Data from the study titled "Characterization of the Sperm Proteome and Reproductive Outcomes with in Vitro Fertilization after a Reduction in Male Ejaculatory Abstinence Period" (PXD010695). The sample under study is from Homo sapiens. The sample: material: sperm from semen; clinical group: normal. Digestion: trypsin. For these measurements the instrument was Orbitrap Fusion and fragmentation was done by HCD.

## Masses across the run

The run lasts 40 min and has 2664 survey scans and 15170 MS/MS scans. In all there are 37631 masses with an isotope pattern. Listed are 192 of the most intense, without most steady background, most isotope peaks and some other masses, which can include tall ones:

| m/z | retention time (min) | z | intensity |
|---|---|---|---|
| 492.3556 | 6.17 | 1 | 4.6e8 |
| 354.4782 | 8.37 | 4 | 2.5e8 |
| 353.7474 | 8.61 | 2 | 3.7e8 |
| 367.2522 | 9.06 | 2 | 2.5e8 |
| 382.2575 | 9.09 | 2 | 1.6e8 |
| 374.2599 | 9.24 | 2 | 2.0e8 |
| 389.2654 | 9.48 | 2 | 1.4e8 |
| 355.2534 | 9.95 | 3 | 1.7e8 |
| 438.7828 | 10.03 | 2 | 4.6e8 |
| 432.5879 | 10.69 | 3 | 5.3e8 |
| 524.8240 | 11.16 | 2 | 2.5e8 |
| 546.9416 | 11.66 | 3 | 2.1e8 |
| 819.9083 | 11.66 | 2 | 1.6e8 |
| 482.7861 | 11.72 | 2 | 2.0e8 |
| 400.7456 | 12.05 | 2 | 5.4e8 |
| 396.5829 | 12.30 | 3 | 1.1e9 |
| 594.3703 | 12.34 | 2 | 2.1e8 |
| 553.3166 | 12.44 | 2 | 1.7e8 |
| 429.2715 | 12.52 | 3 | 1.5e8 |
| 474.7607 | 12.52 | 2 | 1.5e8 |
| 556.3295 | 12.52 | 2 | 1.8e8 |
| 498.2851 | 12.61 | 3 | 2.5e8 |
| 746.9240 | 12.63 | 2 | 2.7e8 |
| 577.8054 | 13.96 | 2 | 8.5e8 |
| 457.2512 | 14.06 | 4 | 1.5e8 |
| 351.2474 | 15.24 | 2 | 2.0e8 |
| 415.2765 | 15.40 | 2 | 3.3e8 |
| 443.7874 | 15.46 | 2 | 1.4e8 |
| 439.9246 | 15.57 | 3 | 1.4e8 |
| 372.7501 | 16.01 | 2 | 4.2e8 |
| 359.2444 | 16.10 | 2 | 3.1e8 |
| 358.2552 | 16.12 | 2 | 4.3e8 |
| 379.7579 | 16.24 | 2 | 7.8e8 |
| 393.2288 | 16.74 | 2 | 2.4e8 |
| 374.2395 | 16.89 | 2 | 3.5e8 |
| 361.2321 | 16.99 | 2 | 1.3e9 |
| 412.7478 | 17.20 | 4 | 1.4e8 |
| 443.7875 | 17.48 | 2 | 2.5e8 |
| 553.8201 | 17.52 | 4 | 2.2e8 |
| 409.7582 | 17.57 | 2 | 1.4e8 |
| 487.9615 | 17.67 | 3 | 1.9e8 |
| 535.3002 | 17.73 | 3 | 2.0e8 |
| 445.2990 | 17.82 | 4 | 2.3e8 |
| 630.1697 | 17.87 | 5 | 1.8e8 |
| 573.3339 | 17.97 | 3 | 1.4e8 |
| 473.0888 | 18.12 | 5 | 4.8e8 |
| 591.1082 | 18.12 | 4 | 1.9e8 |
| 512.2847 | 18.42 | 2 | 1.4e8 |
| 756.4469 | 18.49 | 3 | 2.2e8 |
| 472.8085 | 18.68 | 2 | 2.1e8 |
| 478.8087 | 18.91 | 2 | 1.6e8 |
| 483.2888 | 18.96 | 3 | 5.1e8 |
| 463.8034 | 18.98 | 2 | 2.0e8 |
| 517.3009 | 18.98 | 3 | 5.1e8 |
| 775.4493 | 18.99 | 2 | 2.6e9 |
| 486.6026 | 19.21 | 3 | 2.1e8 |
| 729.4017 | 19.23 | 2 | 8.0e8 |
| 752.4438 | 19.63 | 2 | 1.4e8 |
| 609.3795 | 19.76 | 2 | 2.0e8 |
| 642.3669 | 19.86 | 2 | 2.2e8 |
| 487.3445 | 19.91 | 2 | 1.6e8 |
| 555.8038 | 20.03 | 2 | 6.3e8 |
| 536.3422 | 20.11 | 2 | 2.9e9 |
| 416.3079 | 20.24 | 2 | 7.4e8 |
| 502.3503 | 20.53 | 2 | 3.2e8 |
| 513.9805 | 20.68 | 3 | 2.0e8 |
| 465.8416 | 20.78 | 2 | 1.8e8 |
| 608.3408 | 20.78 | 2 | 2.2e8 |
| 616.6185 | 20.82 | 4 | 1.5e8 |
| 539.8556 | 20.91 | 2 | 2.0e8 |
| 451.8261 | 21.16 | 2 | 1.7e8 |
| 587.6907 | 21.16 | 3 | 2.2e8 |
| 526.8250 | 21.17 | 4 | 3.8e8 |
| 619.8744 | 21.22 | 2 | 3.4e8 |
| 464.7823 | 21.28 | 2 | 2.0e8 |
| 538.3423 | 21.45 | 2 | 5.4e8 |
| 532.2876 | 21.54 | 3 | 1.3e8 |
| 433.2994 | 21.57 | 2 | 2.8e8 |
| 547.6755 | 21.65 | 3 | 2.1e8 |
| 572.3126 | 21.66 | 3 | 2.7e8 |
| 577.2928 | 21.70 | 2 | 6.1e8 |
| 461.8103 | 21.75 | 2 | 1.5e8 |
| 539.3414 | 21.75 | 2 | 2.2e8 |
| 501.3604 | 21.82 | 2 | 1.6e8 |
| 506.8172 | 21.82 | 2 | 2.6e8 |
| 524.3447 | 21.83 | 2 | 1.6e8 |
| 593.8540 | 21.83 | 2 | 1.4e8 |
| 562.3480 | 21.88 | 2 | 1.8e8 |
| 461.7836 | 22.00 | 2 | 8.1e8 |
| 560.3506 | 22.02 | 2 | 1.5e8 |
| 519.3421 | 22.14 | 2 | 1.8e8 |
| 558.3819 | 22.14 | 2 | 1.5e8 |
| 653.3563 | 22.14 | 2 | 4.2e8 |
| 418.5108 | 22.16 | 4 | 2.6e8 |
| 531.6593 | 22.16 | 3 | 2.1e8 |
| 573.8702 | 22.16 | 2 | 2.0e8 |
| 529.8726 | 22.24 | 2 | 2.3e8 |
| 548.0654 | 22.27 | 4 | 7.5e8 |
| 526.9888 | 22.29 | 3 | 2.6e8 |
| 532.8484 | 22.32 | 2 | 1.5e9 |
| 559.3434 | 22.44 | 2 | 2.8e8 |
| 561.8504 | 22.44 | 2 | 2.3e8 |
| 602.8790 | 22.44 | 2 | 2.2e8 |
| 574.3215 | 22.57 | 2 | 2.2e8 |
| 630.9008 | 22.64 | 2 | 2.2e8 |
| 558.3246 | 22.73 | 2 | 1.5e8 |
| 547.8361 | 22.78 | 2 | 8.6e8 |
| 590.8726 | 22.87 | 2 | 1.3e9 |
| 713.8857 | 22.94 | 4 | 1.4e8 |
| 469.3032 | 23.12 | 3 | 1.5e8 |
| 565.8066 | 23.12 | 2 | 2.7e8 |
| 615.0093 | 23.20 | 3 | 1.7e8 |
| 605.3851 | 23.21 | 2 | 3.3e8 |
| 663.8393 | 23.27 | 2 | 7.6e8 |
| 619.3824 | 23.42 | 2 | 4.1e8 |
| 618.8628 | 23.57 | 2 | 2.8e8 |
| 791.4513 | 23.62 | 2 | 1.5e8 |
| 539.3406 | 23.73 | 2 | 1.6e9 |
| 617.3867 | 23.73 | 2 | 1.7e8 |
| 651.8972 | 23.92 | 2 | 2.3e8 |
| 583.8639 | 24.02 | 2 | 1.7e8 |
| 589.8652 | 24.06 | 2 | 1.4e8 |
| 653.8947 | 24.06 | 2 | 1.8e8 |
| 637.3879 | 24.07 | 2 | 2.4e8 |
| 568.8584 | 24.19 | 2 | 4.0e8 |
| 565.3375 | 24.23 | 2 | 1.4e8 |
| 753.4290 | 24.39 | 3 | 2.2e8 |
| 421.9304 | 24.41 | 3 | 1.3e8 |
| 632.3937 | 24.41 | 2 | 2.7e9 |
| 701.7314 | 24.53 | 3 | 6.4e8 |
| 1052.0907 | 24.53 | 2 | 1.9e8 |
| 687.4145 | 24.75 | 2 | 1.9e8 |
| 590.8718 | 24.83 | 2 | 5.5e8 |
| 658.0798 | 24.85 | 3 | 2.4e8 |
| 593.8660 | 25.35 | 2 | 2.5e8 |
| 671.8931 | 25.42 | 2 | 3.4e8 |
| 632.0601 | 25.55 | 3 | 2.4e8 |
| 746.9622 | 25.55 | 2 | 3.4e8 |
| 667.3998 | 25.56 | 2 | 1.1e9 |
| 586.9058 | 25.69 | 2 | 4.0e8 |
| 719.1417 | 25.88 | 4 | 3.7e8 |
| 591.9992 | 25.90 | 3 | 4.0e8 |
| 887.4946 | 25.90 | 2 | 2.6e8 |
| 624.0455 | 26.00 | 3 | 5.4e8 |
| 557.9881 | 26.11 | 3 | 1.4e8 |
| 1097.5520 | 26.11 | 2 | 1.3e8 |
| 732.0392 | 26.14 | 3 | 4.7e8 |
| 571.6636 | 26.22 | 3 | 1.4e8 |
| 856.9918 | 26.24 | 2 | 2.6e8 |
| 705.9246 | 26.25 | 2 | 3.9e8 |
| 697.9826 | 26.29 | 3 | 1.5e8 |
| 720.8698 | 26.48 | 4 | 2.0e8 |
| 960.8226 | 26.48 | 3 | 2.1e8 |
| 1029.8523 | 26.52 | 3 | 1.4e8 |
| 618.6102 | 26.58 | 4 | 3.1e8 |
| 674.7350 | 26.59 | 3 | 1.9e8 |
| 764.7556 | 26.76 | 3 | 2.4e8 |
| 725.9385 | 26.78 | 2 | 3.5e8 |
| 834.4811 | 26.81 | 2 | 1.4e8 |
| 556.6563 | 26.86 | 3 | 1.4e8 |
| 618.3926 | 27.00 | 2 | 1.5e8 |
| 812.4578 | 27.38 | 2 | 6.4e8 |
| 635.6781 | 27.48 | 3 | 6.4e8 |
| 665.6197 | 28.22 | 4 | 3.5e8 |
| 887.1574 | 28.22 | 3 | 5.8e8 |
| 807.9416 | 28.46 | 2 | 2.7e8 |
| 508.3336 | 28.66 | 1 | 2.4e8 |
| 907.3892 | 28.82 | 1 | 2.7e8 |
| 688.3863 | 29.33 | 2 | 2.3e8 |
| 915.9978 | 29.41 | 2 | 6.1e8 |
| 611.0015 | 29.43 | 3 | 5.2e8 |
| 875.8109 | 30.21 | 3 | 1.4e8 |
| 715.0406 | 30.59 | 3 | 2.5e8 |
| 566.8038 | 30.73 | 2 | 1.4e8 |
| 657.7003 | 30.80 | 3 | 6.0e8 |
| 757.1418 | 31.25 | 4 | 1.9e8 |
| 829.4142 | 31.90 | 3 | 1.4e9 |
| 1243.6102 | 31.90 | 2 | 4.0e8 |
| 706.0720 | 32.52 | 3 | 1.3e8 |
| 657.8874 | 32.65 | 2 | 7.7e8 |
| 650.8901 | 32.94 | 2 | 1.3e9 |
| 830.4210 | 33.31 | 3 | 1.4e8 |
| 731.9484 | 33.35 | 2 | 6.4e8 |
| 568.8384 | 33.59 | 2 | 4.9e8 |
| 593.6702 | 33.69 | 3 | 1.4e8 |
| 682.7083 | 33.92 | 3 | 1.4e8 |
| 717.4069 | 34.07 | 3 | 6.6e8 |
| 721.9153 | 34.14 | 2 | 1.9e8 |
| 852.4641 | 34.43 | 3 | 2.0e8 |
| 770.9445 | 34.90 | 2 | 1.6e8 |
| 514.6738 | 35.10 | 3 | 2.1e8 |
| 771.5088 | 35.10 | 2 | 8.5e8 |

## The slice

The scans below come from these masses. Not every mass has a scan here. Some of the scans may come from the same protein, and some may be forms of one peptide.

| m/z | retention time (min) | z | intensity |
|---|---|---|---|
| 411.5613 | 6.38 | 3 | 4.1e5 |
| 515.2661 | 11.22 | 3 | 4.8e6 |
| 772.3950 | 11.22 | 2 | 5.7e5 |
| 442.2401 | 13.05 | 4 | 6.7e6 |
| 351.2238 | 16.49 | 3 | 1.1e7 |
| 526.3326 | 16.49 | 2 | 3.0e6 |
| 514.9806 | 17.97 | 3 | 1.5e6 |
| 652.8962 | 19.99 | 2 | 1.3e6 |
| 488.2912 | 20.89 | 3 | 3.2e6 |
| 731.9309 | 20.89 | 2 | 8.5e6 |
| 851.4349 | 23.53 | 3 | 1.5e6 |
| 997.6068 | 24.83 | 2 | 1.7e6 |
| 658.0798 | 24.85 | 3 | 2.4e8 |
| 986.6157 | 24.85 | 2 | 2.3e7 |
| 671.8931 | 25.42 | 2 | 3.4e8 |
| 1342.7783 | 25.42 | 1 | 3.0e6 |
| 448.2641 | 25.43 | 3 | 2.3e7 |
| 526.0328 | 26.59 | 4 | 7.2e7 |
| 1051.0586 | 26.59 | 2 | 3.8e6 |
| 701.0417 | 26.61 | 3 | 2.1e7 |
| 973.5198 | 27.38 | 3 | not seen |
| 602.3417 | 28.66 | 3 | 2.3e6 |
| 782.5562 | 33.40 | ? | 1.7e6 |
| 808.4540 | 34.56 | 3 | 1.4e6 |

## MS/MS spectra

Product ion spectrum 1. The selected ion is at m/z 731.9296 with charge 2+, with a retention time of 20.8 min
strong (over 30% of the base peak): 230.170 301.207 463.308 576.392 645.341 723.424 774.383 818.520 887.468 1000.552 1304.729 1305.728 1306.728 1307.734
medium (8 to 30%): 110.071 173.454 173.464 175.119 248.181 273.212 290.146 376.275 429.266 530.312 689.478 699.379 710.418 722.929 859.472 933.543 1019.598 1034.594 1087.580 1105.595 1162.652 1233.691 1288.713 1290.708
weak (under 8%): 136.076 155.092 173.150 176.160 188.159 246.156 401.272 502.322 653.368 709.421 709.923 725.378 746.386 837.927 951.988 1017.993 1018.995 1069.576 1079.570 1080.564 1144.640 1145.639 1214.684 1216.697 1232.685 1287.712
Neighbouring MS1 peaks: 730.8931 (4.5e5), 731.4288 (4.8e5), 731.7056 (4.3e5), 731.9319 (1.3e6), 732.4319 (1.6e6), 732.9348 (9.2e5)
Peaks accounted for: 230.170 tag ion; 273.212 a1; 301.207 b1; 376.275 y1; 401.272 a2; 429.266 b2; 463.308 y2; 502.322 a3; 530.312 b3; 576.392 y3; 645.341 b4; 689.478 y4; 722.929 precursor-H2O^2; 723.424 precursor-NH3^2; 746.386 a5; 774.383 b5; 818.520 y5; 859.472 a6; 887.468 b6; 933.543 y6; 1000.552 b7; 1034.594 y7; 1069.576 b8-H2O; 1087.580 b8; 1144.640 y8-H2O; 1162.652 y8
Possible sequences:
#1 [+229.1629]-AQTDEILSK[+229.1629] (very strong, 99%)

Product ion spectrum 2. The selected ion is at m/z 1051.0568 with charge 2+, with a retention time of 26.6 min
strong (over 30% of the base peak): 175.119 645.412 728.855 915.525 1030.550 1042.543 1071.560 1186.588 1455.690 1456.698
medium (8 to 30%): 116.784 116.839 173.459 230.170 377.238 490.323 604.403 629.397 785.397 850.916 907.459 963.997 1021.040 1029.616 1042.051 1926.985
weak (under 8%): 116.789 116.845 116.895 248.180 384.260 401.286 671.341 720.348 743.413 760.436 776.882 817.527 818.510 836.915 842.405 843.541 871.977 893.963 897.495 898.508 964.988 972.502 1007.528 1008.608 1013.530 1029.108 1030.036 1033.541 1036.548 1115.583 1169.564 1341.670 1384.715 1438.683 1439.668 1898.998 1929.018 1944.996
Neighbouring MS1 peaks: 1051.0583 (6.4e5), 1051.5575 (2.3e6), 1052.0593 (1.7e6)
Peaks accounted for: 175.119 y1; 230.170 tag ion; 377.238 b1; 384.260 y3-NH3; 401.286 y3; 490.323 b2; 629.397 b3-NH3; 645.412 y5; 671.341 b10^2; 728.855 b11^2; 743.413 y6-NH3; 760.436 y6; 776.882 b12-NH3^2; 785.397 b12^2; 842.405 b13-NH3^2; 850.916 b13^2; 897.495 y7; 907.459 b14^2; 915.525 b6; 963.997 b15^2; 1013.530 b7-NH3; 1030.550 b7; 1042.051 precursor-H2O^2; 1042.543 precursor-NH3^2; 1071.560 y9; 1169.564 y10-NH3; 1186.588 y10; 1341.670 b10; 1438.683 b11-H2O; 1439.668 b11-NH3; 1455.690 y13; 1456.698 b11; 1898.998 a15; 1926.985 b15
Possible sequences:
#1 [+229.1629]-FLRPGDDSSHDLMLLR (very strong, 99%)

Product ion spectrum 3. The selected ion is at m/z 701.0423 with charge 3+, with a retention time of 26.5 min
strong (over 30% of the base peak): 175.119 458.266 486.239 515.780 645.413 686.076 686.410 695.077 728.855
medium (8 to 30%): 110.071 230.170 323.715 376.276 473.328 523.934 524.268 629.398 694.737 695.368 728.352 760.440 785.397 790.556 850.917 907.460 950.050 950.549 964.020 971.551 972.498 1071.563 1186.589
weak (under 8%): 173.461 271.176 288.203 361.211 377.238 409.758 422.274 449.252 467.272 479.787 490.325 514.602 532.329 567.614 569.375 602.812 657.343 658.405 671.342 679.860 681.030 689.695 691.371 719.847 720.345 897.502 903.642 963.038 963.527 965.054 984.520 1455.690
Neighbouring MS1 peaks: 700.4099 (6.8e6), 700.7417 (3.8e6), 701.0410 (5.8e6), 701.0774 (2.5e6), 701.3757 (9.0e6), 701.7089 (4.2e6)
Same neutral mass as scan 2, in a different charge state and at about the same time. Recurring here: that scan's b14^2, y1, y5, y6, y7, y9, y10 and y13.
Peaks accounted for: 110.071 imm. H; 175.119 y1; 230.170 tag ion; 271.176 y2-NH3; 288.203 y2; 323.715 b3^2; 377.238 b1; 449.252 y7^2; 458.266 b6^2; 490.325 b2; 515.780 b7^2; 532.329 y4; 602.812 b9^2; 629.398 b3-NH3; 645.413 y5; 671.342 b10^2; 695.368 precursor-NH3^3; 719.847 b11-H2O^2; 720.345 b11-NH3^2; 728.352 y13^2; 728.855 b11^2; 760.440 y6; 785.397 b12^2; 850.917 b13^2; 897.502 y7; 907.460 b14^2; 1071.563 y9; 1186.589 y10; 1455.690 y13
Possible sequences:
#1 [+229.1629]-FLRPGDDSSHDLMLLR (very strong, 99%)

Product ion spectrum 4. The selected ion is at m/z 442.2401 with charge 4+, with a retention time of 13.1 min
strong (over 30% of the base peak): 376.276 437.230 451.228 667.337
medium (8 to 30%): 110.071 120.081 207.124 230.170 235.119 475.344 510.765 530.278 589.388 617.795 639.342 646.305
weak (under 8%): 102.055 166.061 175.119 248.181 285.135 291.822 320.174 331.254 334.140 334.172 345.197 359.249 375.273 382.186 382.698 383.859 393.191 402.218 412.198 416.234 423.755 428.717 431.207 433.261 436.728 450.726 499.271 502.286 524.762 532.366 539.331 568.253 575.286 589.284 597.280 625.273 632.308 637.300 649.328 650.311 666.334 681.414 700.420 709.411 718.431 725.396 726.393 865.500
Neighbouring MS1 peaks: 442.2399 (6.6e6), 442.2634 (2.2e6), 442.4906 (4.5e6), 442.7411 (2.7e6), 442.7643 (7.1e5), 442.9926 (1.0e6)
Peaks accounted for: 102.055 imm. E; 110.071 imm. H; 120.081 imm. F; 207.124 int(HP-CO); 230.170 tag ion; 235.119 int(HP); 285.135 int(HF); 334.140 int(FEG); 334.172 b4^2; 359.249 y1-NH3; 376.276 y1; 382.186 int(PHF); 382.698 b5^2; 393.191 b8^3; 412.198 b9^3; 416.234 b2; 431.207 b10^3; 451.228 b6^2; 475.344 y2; 502.286 a3; 524.762 b7^2; 530.278 b3; 532.366 y3; 568.253 int(PHFEG); 589.284 b8^2; 589.388 y4; 617.795 b9^2; 625.273 int(PHFEGG); 637.300 b10-H2O^2; 639.342 a4; 646.305 b10^2; 649.328 b4-H2O; 650.311 b4-NH3; 667.337 b4; 700.420 y5-H2O; 718.431 y5; 865.500 y6
Possible sequences:
#1 [+229.1629]-GENHPHFEGGVK[+229.1629] (very strong, 99%)

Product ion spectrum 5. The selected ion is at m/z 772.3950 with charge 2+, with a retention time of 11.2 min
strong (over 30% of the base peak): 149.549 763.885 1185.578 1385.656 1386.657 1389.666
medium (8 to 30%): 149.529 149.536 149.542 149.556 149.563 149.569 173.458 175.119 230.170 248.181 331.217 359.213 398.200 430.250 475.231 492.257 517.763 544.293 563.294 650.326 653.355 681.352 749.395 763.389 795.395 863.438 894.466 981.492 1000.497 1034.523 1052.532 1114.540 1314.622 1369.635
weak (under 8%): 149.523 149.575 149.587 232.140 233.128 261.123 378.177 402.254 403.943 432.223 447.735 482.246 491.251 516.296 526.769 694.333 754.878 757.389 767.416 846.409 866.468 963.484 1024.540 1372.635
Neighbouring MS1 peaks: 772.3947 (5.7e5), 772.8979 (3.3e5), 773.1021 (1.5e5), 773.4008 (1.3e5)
Peaks accounted for: 175.119 y1; 230.170 tag ion; 232.140 y2; 233.128 int(PY-CO); 261.123 int(PY); 331.217 a1; 359.213 b1; 378.177 y3-NH3; 402.254 a2; 430.250 b2; 432.223 y8^2; 447.735 b6^2; 475.231 y4-NH3; 482.246 b7-H2O^2; 491.251 b7^2; 492.257 y4; 516.296 a3; 517.763 b8-H2O^2; 526.769 b8^2; 544.293 b3; 563.294 y5; 650.326 y6; 653.355 a4; 681.352 b4; 749.395 y7; 763.389 precursor-H2O^2; 763.885 precursor-NH3^2; 795.395 b5; 846.409 y8-NH3; 863.438 y8; 866.468 a6; 894.466 b6; 963.484 b7-H2O; 981.492 b7; 1000.497 y9; 1024.540 a8; 1034.523 b8-H2O; 1052.532 b8; 1114.540 y10; 1185.578 y11
Possible sequences:
#1 [+229.1629]-EANHNVSAPYGR (very strong, 99%)

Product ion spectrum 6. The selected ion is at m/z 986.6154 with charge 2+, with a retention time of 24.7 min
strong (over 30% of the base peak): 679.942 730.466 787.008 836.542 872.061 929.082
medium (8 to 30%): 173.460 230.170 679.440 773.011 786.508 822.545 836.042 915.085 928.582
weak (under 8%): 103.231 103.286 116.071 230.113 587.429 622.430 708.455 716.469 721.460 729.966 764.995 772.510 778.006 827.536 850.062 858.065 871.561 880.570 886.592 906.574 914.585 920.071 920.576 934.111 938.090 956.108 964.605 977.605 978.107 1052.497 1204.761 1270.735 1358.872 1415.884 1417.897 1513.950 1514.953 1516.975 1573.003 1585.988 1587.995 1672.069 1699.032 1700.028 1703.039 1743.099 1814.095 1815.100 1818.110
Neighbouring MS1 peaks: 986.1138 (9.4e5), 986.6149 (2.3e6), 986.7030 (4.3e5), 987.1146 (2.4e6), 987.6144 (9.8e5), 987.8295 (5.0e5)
Peaks accounted for: 116.071 y1; 230.113 y2; 230.170 tag ion; 587.429 b1; 679.942 b5^2; 721.460 b6-H2O^2; 730.466 b6^2; 778.006 b7-H2O^2; 787.008 b7^2; 827.536 b8-H2O^2; 836.542 b8^2; 872.061 b9^2; 886.592 b3; 920.071 b10-H2O^2; 920.576 b10-NH3^2; 929.082 b10^2; 977.605 precursor-H2O^2; 978.107 precursor-NH3^2; 1358.872 b5; 1573.003 b7; 1672.069 b8
Possible sequences:
#1 [+229.1629]-K[+229.1629]WIK[+229.1629]DTIVANP (very strong, 99%)

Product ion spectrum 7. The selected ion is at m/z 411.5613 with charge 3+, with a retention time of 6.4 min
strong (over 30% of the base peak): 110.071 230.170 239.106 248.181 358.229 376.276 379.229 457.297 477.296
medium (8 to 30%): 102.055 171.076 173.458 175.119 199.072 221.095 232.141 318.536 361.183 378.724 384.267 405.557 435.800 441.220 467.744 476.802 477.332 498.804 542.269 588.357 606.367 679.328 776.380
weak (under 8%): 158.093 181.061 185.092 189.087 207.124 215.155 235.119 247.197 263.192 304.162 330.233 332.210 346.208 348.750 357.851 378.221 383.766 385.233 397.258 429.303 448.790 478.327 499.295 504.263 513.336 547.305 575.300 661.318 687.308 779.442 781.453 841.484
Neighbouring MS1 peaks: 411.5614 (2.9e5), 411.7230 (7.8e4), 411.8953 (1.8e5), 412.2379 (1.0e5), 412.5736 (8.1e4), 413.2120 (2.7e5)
Peaks accounted for: 102.055 imm. E; 110.071 imm. H; 158.093 y1-NH3; 175.119 y1; 230.170 tag ion; 304.162 y2; 330.233 a1; 346.208 b4^2; 358.229 b1; 405.557 precursor-H2O^3; 429.303 a2; 441.220 y3; 457.297 b2; 542.269 y4; 661.318 y5-H2O; 679.328 y5; 776.380 y6
Possible sequences:
#1 [+229.1629]-QVPHTHER (very strong, 99%)

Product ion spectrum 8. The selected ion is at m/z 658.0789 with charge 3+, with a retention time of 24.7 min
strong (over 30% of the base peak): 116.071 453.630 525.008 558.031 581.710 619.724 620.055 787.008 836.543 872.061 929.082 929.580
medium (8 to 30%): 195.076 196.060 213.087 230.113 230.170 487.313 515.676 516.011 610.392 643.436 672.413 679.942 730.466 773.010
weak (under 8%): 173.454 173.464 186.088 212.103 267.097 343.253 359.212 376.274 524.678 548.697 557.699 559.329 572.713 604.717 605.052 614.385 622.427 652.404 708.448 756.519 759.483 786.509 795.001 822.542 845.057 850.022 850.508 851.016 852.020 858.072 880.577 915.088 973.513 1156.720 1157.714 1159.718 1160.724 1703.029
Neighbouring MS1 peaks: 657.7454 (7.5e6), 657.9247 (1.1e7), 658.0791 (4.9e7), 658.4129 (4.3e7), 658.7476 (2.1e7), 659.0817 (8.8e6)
Same neutral mass as scan 6, in a different charge state and at about the same time. The peaks in common include scan 6's b5^2, b6^2, b7^2, b8^2, b9^2, b10^2, y1 and y2.
Peaks accounted for: 116.071 y1; 212.103 y2-H2O; 213.087 y2-NH3; 230.113 y2; 230.170 tag ion; 622.427 b4^2; 652.404 precursor-NH3^3; 679.942 b5^2; 730.466 b6^2; 787.008 b7^2; 836.543 b8^2; 872.061 b9^2; 929.082 b10^2; 929.580 b10^2 isotope
Possible sequences:
#1 [+229.1629]-K[+229.1629]WIK[+229.1629]DTIVANP (very strong, 99%)

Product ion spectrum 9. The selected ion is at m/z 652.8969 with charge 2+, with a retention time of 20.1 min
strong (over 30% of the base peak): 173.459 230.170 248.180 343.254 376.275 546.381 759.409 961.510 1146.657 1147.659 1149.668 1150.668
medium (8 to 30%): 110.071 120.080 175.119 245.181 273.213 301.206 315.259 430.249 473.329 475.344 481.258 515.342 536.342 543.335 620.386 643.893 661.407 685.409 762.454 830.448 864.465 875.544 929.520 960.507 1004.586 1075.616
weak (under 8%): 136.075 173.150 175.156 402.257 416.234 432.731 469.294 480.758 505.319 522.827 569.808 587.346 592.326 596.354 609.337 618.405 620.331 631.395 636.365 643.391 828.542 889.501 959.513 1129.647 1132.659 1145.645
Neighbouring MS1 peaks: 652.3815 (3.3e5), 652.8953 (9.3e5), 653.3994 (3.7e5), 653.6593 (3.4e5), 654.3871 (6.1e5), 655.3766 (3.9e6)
Peaks accounted for: 230.170 tag ion; 273.213 a1; 301.206 b1; 376.275 y1; 402.257 a2; 430.249 b2; 475.344 y2; 515.342 a3; 543.335 b3; 546.381 y3; 643.391 y4-H2O; 643.893 precursor-H2O^2; 661.407 y4; 759.409 b5; 762.454 y5; 830.448 b6; 875.544 y6; 929.520 b7; 1004.586 y7
Possible sequences:
#1 [+229.1629]-AELTDAVK[+229.1629] (very strong, 99%)

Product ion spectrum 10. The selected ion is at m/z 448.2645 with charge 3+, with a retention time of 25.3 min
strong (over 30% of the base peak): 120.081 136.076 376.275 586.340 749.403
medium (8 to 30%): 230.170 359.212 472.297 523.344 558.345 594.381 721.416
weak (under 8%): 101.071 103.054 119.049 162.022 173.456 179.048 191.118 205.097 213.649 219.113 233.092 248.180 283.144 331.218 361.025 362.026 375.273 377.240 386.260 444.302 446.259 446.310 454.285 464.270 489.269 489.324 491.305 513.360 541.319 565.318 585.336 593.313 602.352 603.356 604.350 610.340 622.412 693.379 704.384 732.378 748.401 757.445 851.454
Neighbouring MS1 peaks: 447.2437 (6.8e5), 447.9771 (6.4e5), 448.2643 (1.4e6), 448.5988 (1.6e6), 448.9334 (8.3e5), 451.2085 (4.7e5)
Peaks accounted for: 120.081 imm. F; 136.076 imm. Y; 191.118 int(FA-CO); 219.113 int(FA); 230.170 tag ion; 331.218 a1; 359.212 b1; 376.275 y1; 444.302 a2; 454.285 b2-H2O; 472.297 b2; 558.345 a3; 586.340 b3; 594.381 y3; 732.378 b4-NH3; 749.403 b4; 757.445 y4
Possible sequences:
#1 [+229.1629]-ELNYFAK[+229.1629] (strong, 95%)

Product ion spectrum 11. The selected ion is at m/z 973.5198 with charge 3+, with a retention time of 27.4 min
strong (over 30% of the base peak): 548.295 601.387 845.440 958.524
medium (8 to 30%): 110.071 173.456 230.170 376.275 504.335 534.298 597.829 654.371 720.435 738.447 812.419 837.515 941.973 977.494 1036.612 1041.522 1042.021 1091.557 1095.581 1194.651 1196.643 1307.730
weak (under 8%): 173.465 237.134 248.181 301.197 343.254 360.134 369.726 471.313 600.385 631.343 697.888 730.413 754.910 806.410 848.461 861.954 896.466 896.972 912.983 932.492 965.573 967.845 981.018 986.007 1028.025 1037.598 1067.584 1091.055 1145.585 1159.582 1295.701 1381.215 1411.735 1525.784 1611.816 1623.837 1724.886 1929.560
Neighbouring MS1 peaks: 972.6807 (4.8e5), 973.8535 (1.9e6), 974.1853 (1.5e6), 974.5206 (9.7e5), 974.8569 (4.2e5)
Peaks accounted for: 110.071 imm. H; 230.170 tag ion; 237.134 int(HV); 301.197 y3^2; 343.254 b1; 360.134 int(C[+57.0215]AQ); 369.726 y4^2; 376.275 y1; 471.313 b2; 504.335 y2; 548.295 b7^2; 597.829 b8^2; 601.387 y3; 631.343 b3; 654.371 b9^2; 697.888 b10^2; 720.435 y4-H2O; 730.413 b4; 738.447 y4; 754.910 b11^2; 806.410 y12^2; 812.419 b12^2; 837.515 y5; 845.440 b5; 861.954 b13^2; 941.973 b14^2; 958.524 b6; 965.573 y6; 967.845 precursor-NH3^3; 977.494 b15^2; 981.018 y15^2; 1036.612 y7; 1041.522 b16^2; 1042.021 b16^2 isotope; 1067.584 a7; 1091.055 b17^2; 1091.557 b17^2 isotope; 1095.581 b7; 1159.582 b18^2; 1194.651 b8; 1196.643 y8; 1295.701 y9; 1307.730 b9; 1611.816 y12; 1623.837 b12; 1724.886 y13
Possible sequences:
#1 [+229.1629]-LQC[+57.0215]VDLHVISNDVC[+57.0215]AQVHPQK[+229.1629] (very strong, 99%)

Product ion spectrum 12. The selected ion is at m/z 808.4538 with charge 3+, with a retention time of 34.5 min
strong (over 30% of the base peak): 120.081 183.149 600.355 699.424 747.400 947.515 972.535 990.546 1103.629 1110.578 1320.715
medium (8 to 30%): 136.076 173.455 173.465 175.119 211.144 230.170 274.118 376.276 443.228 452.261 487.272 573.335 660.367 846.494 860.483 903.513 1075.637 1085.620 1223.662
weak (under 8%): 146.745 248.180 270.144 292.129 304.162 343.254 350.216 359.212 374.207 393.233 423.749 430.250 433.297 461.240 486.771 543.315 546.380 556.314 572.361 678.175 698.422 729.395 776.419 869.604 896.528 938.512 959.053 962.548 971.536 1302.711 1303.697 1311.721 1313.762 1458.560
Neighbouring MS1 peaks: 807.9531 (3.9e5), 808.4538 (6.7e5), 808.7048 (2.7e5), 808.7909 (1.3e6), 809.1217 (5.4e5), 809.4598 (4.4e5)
Peaks accounted for: 120.081 imm. F; 136.076 imm. Y; 175.119 y1; 183.149 int(LP-CO); 211.144 int(LP); 230.170 tag ion; 274.118 int(FGS-H2O); 292.129 int(FGS); 359.212 b1; 374.207 y7^2; 430.250 b2; 461.240 int(PIYS); 487.272 b3; 556.314 y5-NH3; 572.361 a4; 573.335 y5; 600.355 b4; 660.367 y6; 699.424 b5; 729.395 y7-H2O; 747.400 y7; 846.494 b6; 860.483 y8; 903.513 b7; 947.515 y9; 962.548 a8; 972.535 b8-H2O; 990.546 b8; 1075.637 a9; 1085.620 b9-H2O; 1103.629 b9; 1110.578 y10; 1223.662 y11; 1302.711 y12-H2O; 1303.697 y12-NH3; 1313.762 b11; 1320.715 y12
Possible sequences:
#1 [+229.1629]-EAGIVFGSLPIYSISSPTSLR (very strong, 99%)

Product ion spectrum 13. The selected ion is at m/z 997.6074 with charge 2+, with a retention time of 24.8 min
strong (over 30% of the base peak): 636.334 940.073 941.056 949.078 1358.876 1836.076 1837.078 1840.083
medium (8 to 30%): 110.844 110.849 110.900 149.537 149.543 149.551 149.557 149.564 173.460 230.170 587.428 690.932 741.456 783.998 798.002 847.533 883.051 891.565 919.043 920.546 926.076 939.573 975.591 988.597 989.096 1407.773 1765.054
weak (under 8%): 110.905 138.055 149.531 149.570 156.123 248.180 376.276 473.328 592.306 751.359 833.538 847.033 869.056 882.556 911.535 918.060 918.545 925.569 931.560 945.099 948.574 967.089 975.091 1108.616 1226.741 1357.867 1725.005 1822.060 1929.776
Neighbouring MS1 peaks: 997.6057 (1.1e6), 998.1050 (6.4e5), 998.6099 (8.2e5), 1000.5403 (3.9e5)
Compared with scan 6, this peptide measures about 21.98 Da heavier. Shared peaks include scan 6's b1. Shifted by that mass, divided by the ion's charge: that scan's b5^2 to 690.932, b6^2 to 741.456, b7^2 to 798.002, b8^2 to 847.533, b9^2 to 883.051.
Peaks accounted for: 230.170 tag ion; 587.428 b1; 690.932 b5^2; 741.456 b6^2; 751.359 y7; 798.002 b7^2; 847.533 b8^2; 883.051 b9^2; 931.560 b10-NH3^2; 940.073 b10^2; 988.597 precursor-H2O^2; 989.096 precursor-NH3^2; 1108.616 y8; 1407.773 y10
Possible sequences:
#1 [+229.1629]-K[+229.1629]WIK[+229.1629]DTIVANP + a sodium ion in place of a proton (+21.982 Da) (site open) (strong, 90%)

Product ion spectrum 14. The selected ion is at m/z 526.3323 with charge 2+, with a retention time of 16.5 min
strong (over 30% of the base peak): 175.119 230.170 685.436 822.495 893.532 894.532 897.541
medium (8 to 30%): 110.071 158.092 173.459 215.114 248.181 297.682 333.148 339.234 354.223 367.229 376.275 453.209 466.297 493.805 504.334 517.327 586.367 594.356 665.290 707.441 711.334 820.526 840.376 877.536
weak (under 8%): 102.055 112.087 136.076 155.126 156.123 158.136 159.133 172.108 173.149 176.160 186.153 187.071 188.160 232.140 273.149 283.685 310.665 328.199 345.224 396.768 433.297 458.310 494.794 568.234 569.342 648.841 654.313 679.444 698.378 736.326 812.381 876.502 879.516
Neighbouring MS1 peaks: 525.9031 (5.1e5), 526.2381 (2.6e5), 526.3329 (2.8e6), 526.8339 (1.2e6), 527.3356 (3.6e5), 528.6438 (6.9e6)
Peaks accounted for: 110.071 imm. H; 112.087 imm. R-NH3; 158.092 y1-NH3; 175.119 y1; 215.114 y2-NH3; 230.170 tag ion; 232.140 y2; 328.199 y3-NH3; 339.234 a1; 345.224 y3; 354.223 b4^2; 367.229 b1; 458.310 y4; 466.297 b2; 517.327 precursor-H2O^2; 569.342 y5-NH3; 586.367 y5; 594.356 b3; 679.444 a4; 685.436 y6; 707.441 b4; 820.526 b5
Possible sequences:
#1 [+229.1629]-HVQLLGR (very strong, 99%)
Another precursor seems to contribute: [+229.1629]-YTC[+57.0215]GEAPDYDR [z=3] - 453.209 y3; 568.234 y4; 654.313 b3; 665.290 y5; 711.334 b4; 736.326 y6; 840.376 b5

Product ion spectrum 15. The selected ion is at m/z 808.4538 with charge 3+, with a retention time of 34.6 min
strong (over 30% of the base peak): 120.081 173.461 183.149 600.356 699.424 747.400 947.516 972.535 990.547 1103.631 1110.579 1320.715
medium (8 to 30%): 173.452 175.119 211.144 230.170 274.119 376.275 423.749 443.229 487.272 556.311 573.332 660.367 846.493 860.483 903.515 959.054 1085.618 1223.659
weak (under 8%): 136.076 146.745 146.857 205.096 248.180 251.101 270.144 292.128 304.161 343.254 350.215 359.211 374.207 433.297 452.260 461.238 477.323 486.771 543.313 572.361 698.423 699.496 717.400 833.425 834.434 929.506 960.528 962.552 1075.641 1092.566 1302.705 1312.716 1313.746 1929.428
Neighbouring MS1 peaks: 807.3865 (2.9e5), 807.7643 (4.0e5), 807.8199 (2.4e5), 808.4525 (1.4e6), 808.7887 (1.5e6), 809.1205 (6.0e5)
Same precursor as scan 12 and at about the same time. Recurring here: that scan's y6, y7, y7^2, y8, y9, y10, y11 and y12.
Peaks accounted for: 120.081 imm. F; 136.076 imm. Y; 175.119 y1; 183.149 int(LP-CO); 205.096 int(FG); 211.144 int(LP); 230.170 tag ion; 251.101 int(YS); 274.119 int(FGS-H2O); 292.128 int(FGS); 359.211 b1; 374.207 y7^2; 461.238 int(PIYS); 487.272 b3; 556.311 y5-NH3; 572.361 a4; 573.332 y5; 600.356 b4; 660.367 y6; 699.424 b5; 717.400 y13^2; 747.400 y7; 846.493 b6; 860.483 y8; 903.515 b7; 929.506 y9-H2O; 947.516 y9; 960.528 y18-NH3^2; 962.552 a8; 972.535 b8-H2O; 990.547 b8; 1075.641 a9; 1085.618 b9-H2O; 1092.566 y10-H2O; 1103.631 b9; 1110.579 y10; 1223.659 y11; 1302.705 y12-H2O; 1320.715 y12
Possible sequences:
#1 [+229.1629]-EAGIVFGSLPIYSISSPTSLR (very strong, 99%)

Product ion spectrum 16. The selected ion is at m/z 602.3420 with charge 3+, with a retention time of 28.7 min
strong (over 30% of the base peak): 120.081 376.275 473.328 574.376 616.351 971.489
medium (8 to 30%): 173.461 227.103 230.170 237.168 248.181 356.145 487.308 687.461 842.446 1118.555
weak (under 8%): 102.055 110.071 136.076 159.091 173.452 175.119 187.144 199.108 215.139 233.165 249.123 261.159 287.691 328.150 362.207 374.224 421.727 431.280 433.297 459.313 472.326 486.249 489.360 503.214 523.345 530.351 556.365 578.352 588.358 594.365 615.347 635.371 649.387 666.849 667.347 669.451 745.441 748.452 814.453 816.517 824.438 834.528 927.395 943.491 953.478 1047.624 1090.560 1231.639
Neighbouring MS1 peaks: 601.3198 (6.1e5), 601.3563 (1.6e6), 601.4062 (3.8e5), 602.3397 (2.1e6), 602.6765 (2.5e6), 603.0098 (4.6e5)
Peaks accounted for: 102.055 imm. E; 120.081 imm. F; 187.144 int(LT-CO); 199.108 int(TP); 215.139 int(LT); 227.103 int(EP); 230.170 tag ion; 233.165 int(FL-CO); 237.168 y2^2; 261.159 int(FL); 287.691 y3^2; 356.145 int(EPE); 362.207 int(FLT); 374.224 b2; 376.275 y1; 459.313 a3; 473.328 y2; 487.308 b3; 503.214 int(PEEF); 556.365 y3-H2O; 574.376 y3; 588.358 a4; 616.351 b4; 669.451 y4-H2O; 687.461 y4; 814.453 a6; 816.517 y5-H2O; 824.438 b6-H2O; 834.528 y5; 842.446 b6; 943.491 a7; 953.478 b7-H2O; 971.489 b7; 1090.560 a8; 1118.555 b8; 1231.639 b9
Possible sequences:
#1 [+229.1629]-GSIEPEEFLTPK[+229.1629] (very strong, 99%)

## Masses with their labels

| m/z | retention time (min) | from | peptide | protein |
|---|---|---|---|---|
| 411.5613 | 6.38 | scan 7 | [+229.1629]-QVPHTHER | WDR64 |
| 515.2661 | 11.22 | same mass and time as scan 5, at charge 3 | [+229.1629]-EANHNVSAPYGR | CYFIP1 (or a close relative) |
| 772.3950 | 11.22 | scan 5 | [+229.1629]-EANHNVSAPYGR | CYFIP1 (or a close relative) |
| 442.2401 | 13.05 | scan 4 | [+229.1629]-GENHPHFEGGVK[+229.1629] | TTC39A |
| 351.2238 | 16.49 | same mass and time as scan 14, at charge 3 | [+229.1629]-HVQLLGR | CYFIP1 (or a close relative) |
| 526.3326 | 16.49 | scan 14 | [+229.1629]-HVQLLGR | CYFIP1 (or a close relative) |
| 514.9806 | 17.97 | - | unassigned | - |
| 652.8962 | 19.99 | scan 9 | [+229.1629]-AELTDAVK[+229.1629] | KLK3 |
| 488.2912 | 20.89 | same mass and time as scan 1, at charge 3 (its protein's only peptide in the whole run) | [+229.1629]-AQTDEILSK[+229.1629] | UBXN11 (rests on one peptide) |
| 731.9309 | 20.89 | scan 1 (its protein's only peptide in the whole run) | [+229.1629]-AQTDEILSK[+229.1629] | UBXN11 (rests on one peptide) |
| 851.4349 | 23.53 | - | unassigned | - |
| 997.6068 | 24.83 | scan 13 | [+229.1629]-K[+229.1629]WIK[+229.1629]DTIVANP + a sodium ion in place of a proton (+21.982 Da) (site open) | KLK3 |
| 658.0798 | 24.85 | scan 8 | [+229.1629]-K[+229.1629]WIK[+229.1629]DTIVANP | KLK3 |
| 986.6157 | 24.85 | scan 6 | [+229.1629]-K[+229.1629]WIK[+229.1629]DTIVANP | KLK3 |
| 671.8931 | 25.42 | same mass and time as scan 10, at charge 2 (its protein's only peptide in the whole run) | [+229.1629]-ELNYFAK[+229.1629] | PGK1 (rests on one peptide) |
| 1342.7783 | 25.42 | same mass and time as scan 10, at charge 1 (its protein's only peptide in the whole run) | [+229.1629]-ELNYFAK[+229.1629] | PGK1 (rests on one peptide) |
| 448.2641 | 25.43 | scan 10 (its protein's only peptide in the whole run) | [+229.1629]-ELNYFAK[+229.1629] | PGK1 (rests on one peptide) |
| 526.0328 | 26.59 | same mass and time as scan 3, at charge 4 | [+229.1629]-FLRPGDDSSHDLMLLR | KLK3 |
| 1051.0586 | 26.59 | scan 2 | [+229.1629]-FLRPGDDSSHDLMLLR | KLK3 |
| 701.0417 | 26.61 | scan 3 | [+229.1629]-FLRPGDDSSHDLMLLR | KLK3 |
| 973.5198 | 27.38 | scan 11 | [+229.1629]-LQC[+57.0215]VDLHVISNDVC[+57.0215]AQVHPQK[+229.1629] | KLK3 |
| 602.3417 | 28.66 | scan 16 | [+229.1629]-GSIEPEEFLTPK[+229.1629] | KLK3 |
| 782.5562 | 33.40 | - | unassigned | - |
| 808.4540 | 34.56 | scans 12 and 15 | [+229.1629]-EAGIVFGSLPIYSISSPTSLR | WDR64 |

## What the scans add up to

- Scans 2, 3, 6, 8, 9, 11, 13 and 16: 5 peptides of Prostate-specific antigen (KLK3, P07288). These scans cover residues 110-125, 130-137, 158-169, 171-191 and 251-261 of its 261 residues.
- Scans 5 and 14: 2 peptides of Cytoplasmic FMR1-interacting protein 1 (CYFIP1, Q7L576). These scans cover residues 754-760 and 827-838 of its 1253 residues. Each could also come from a close relative.
- Scans 7, 12 and 15: 2 peptides of WD repeat-containing protein 64 (WDR64, B1ANS9). These scans cover residues 449-456 and 1004-1024 of its 1081 residues.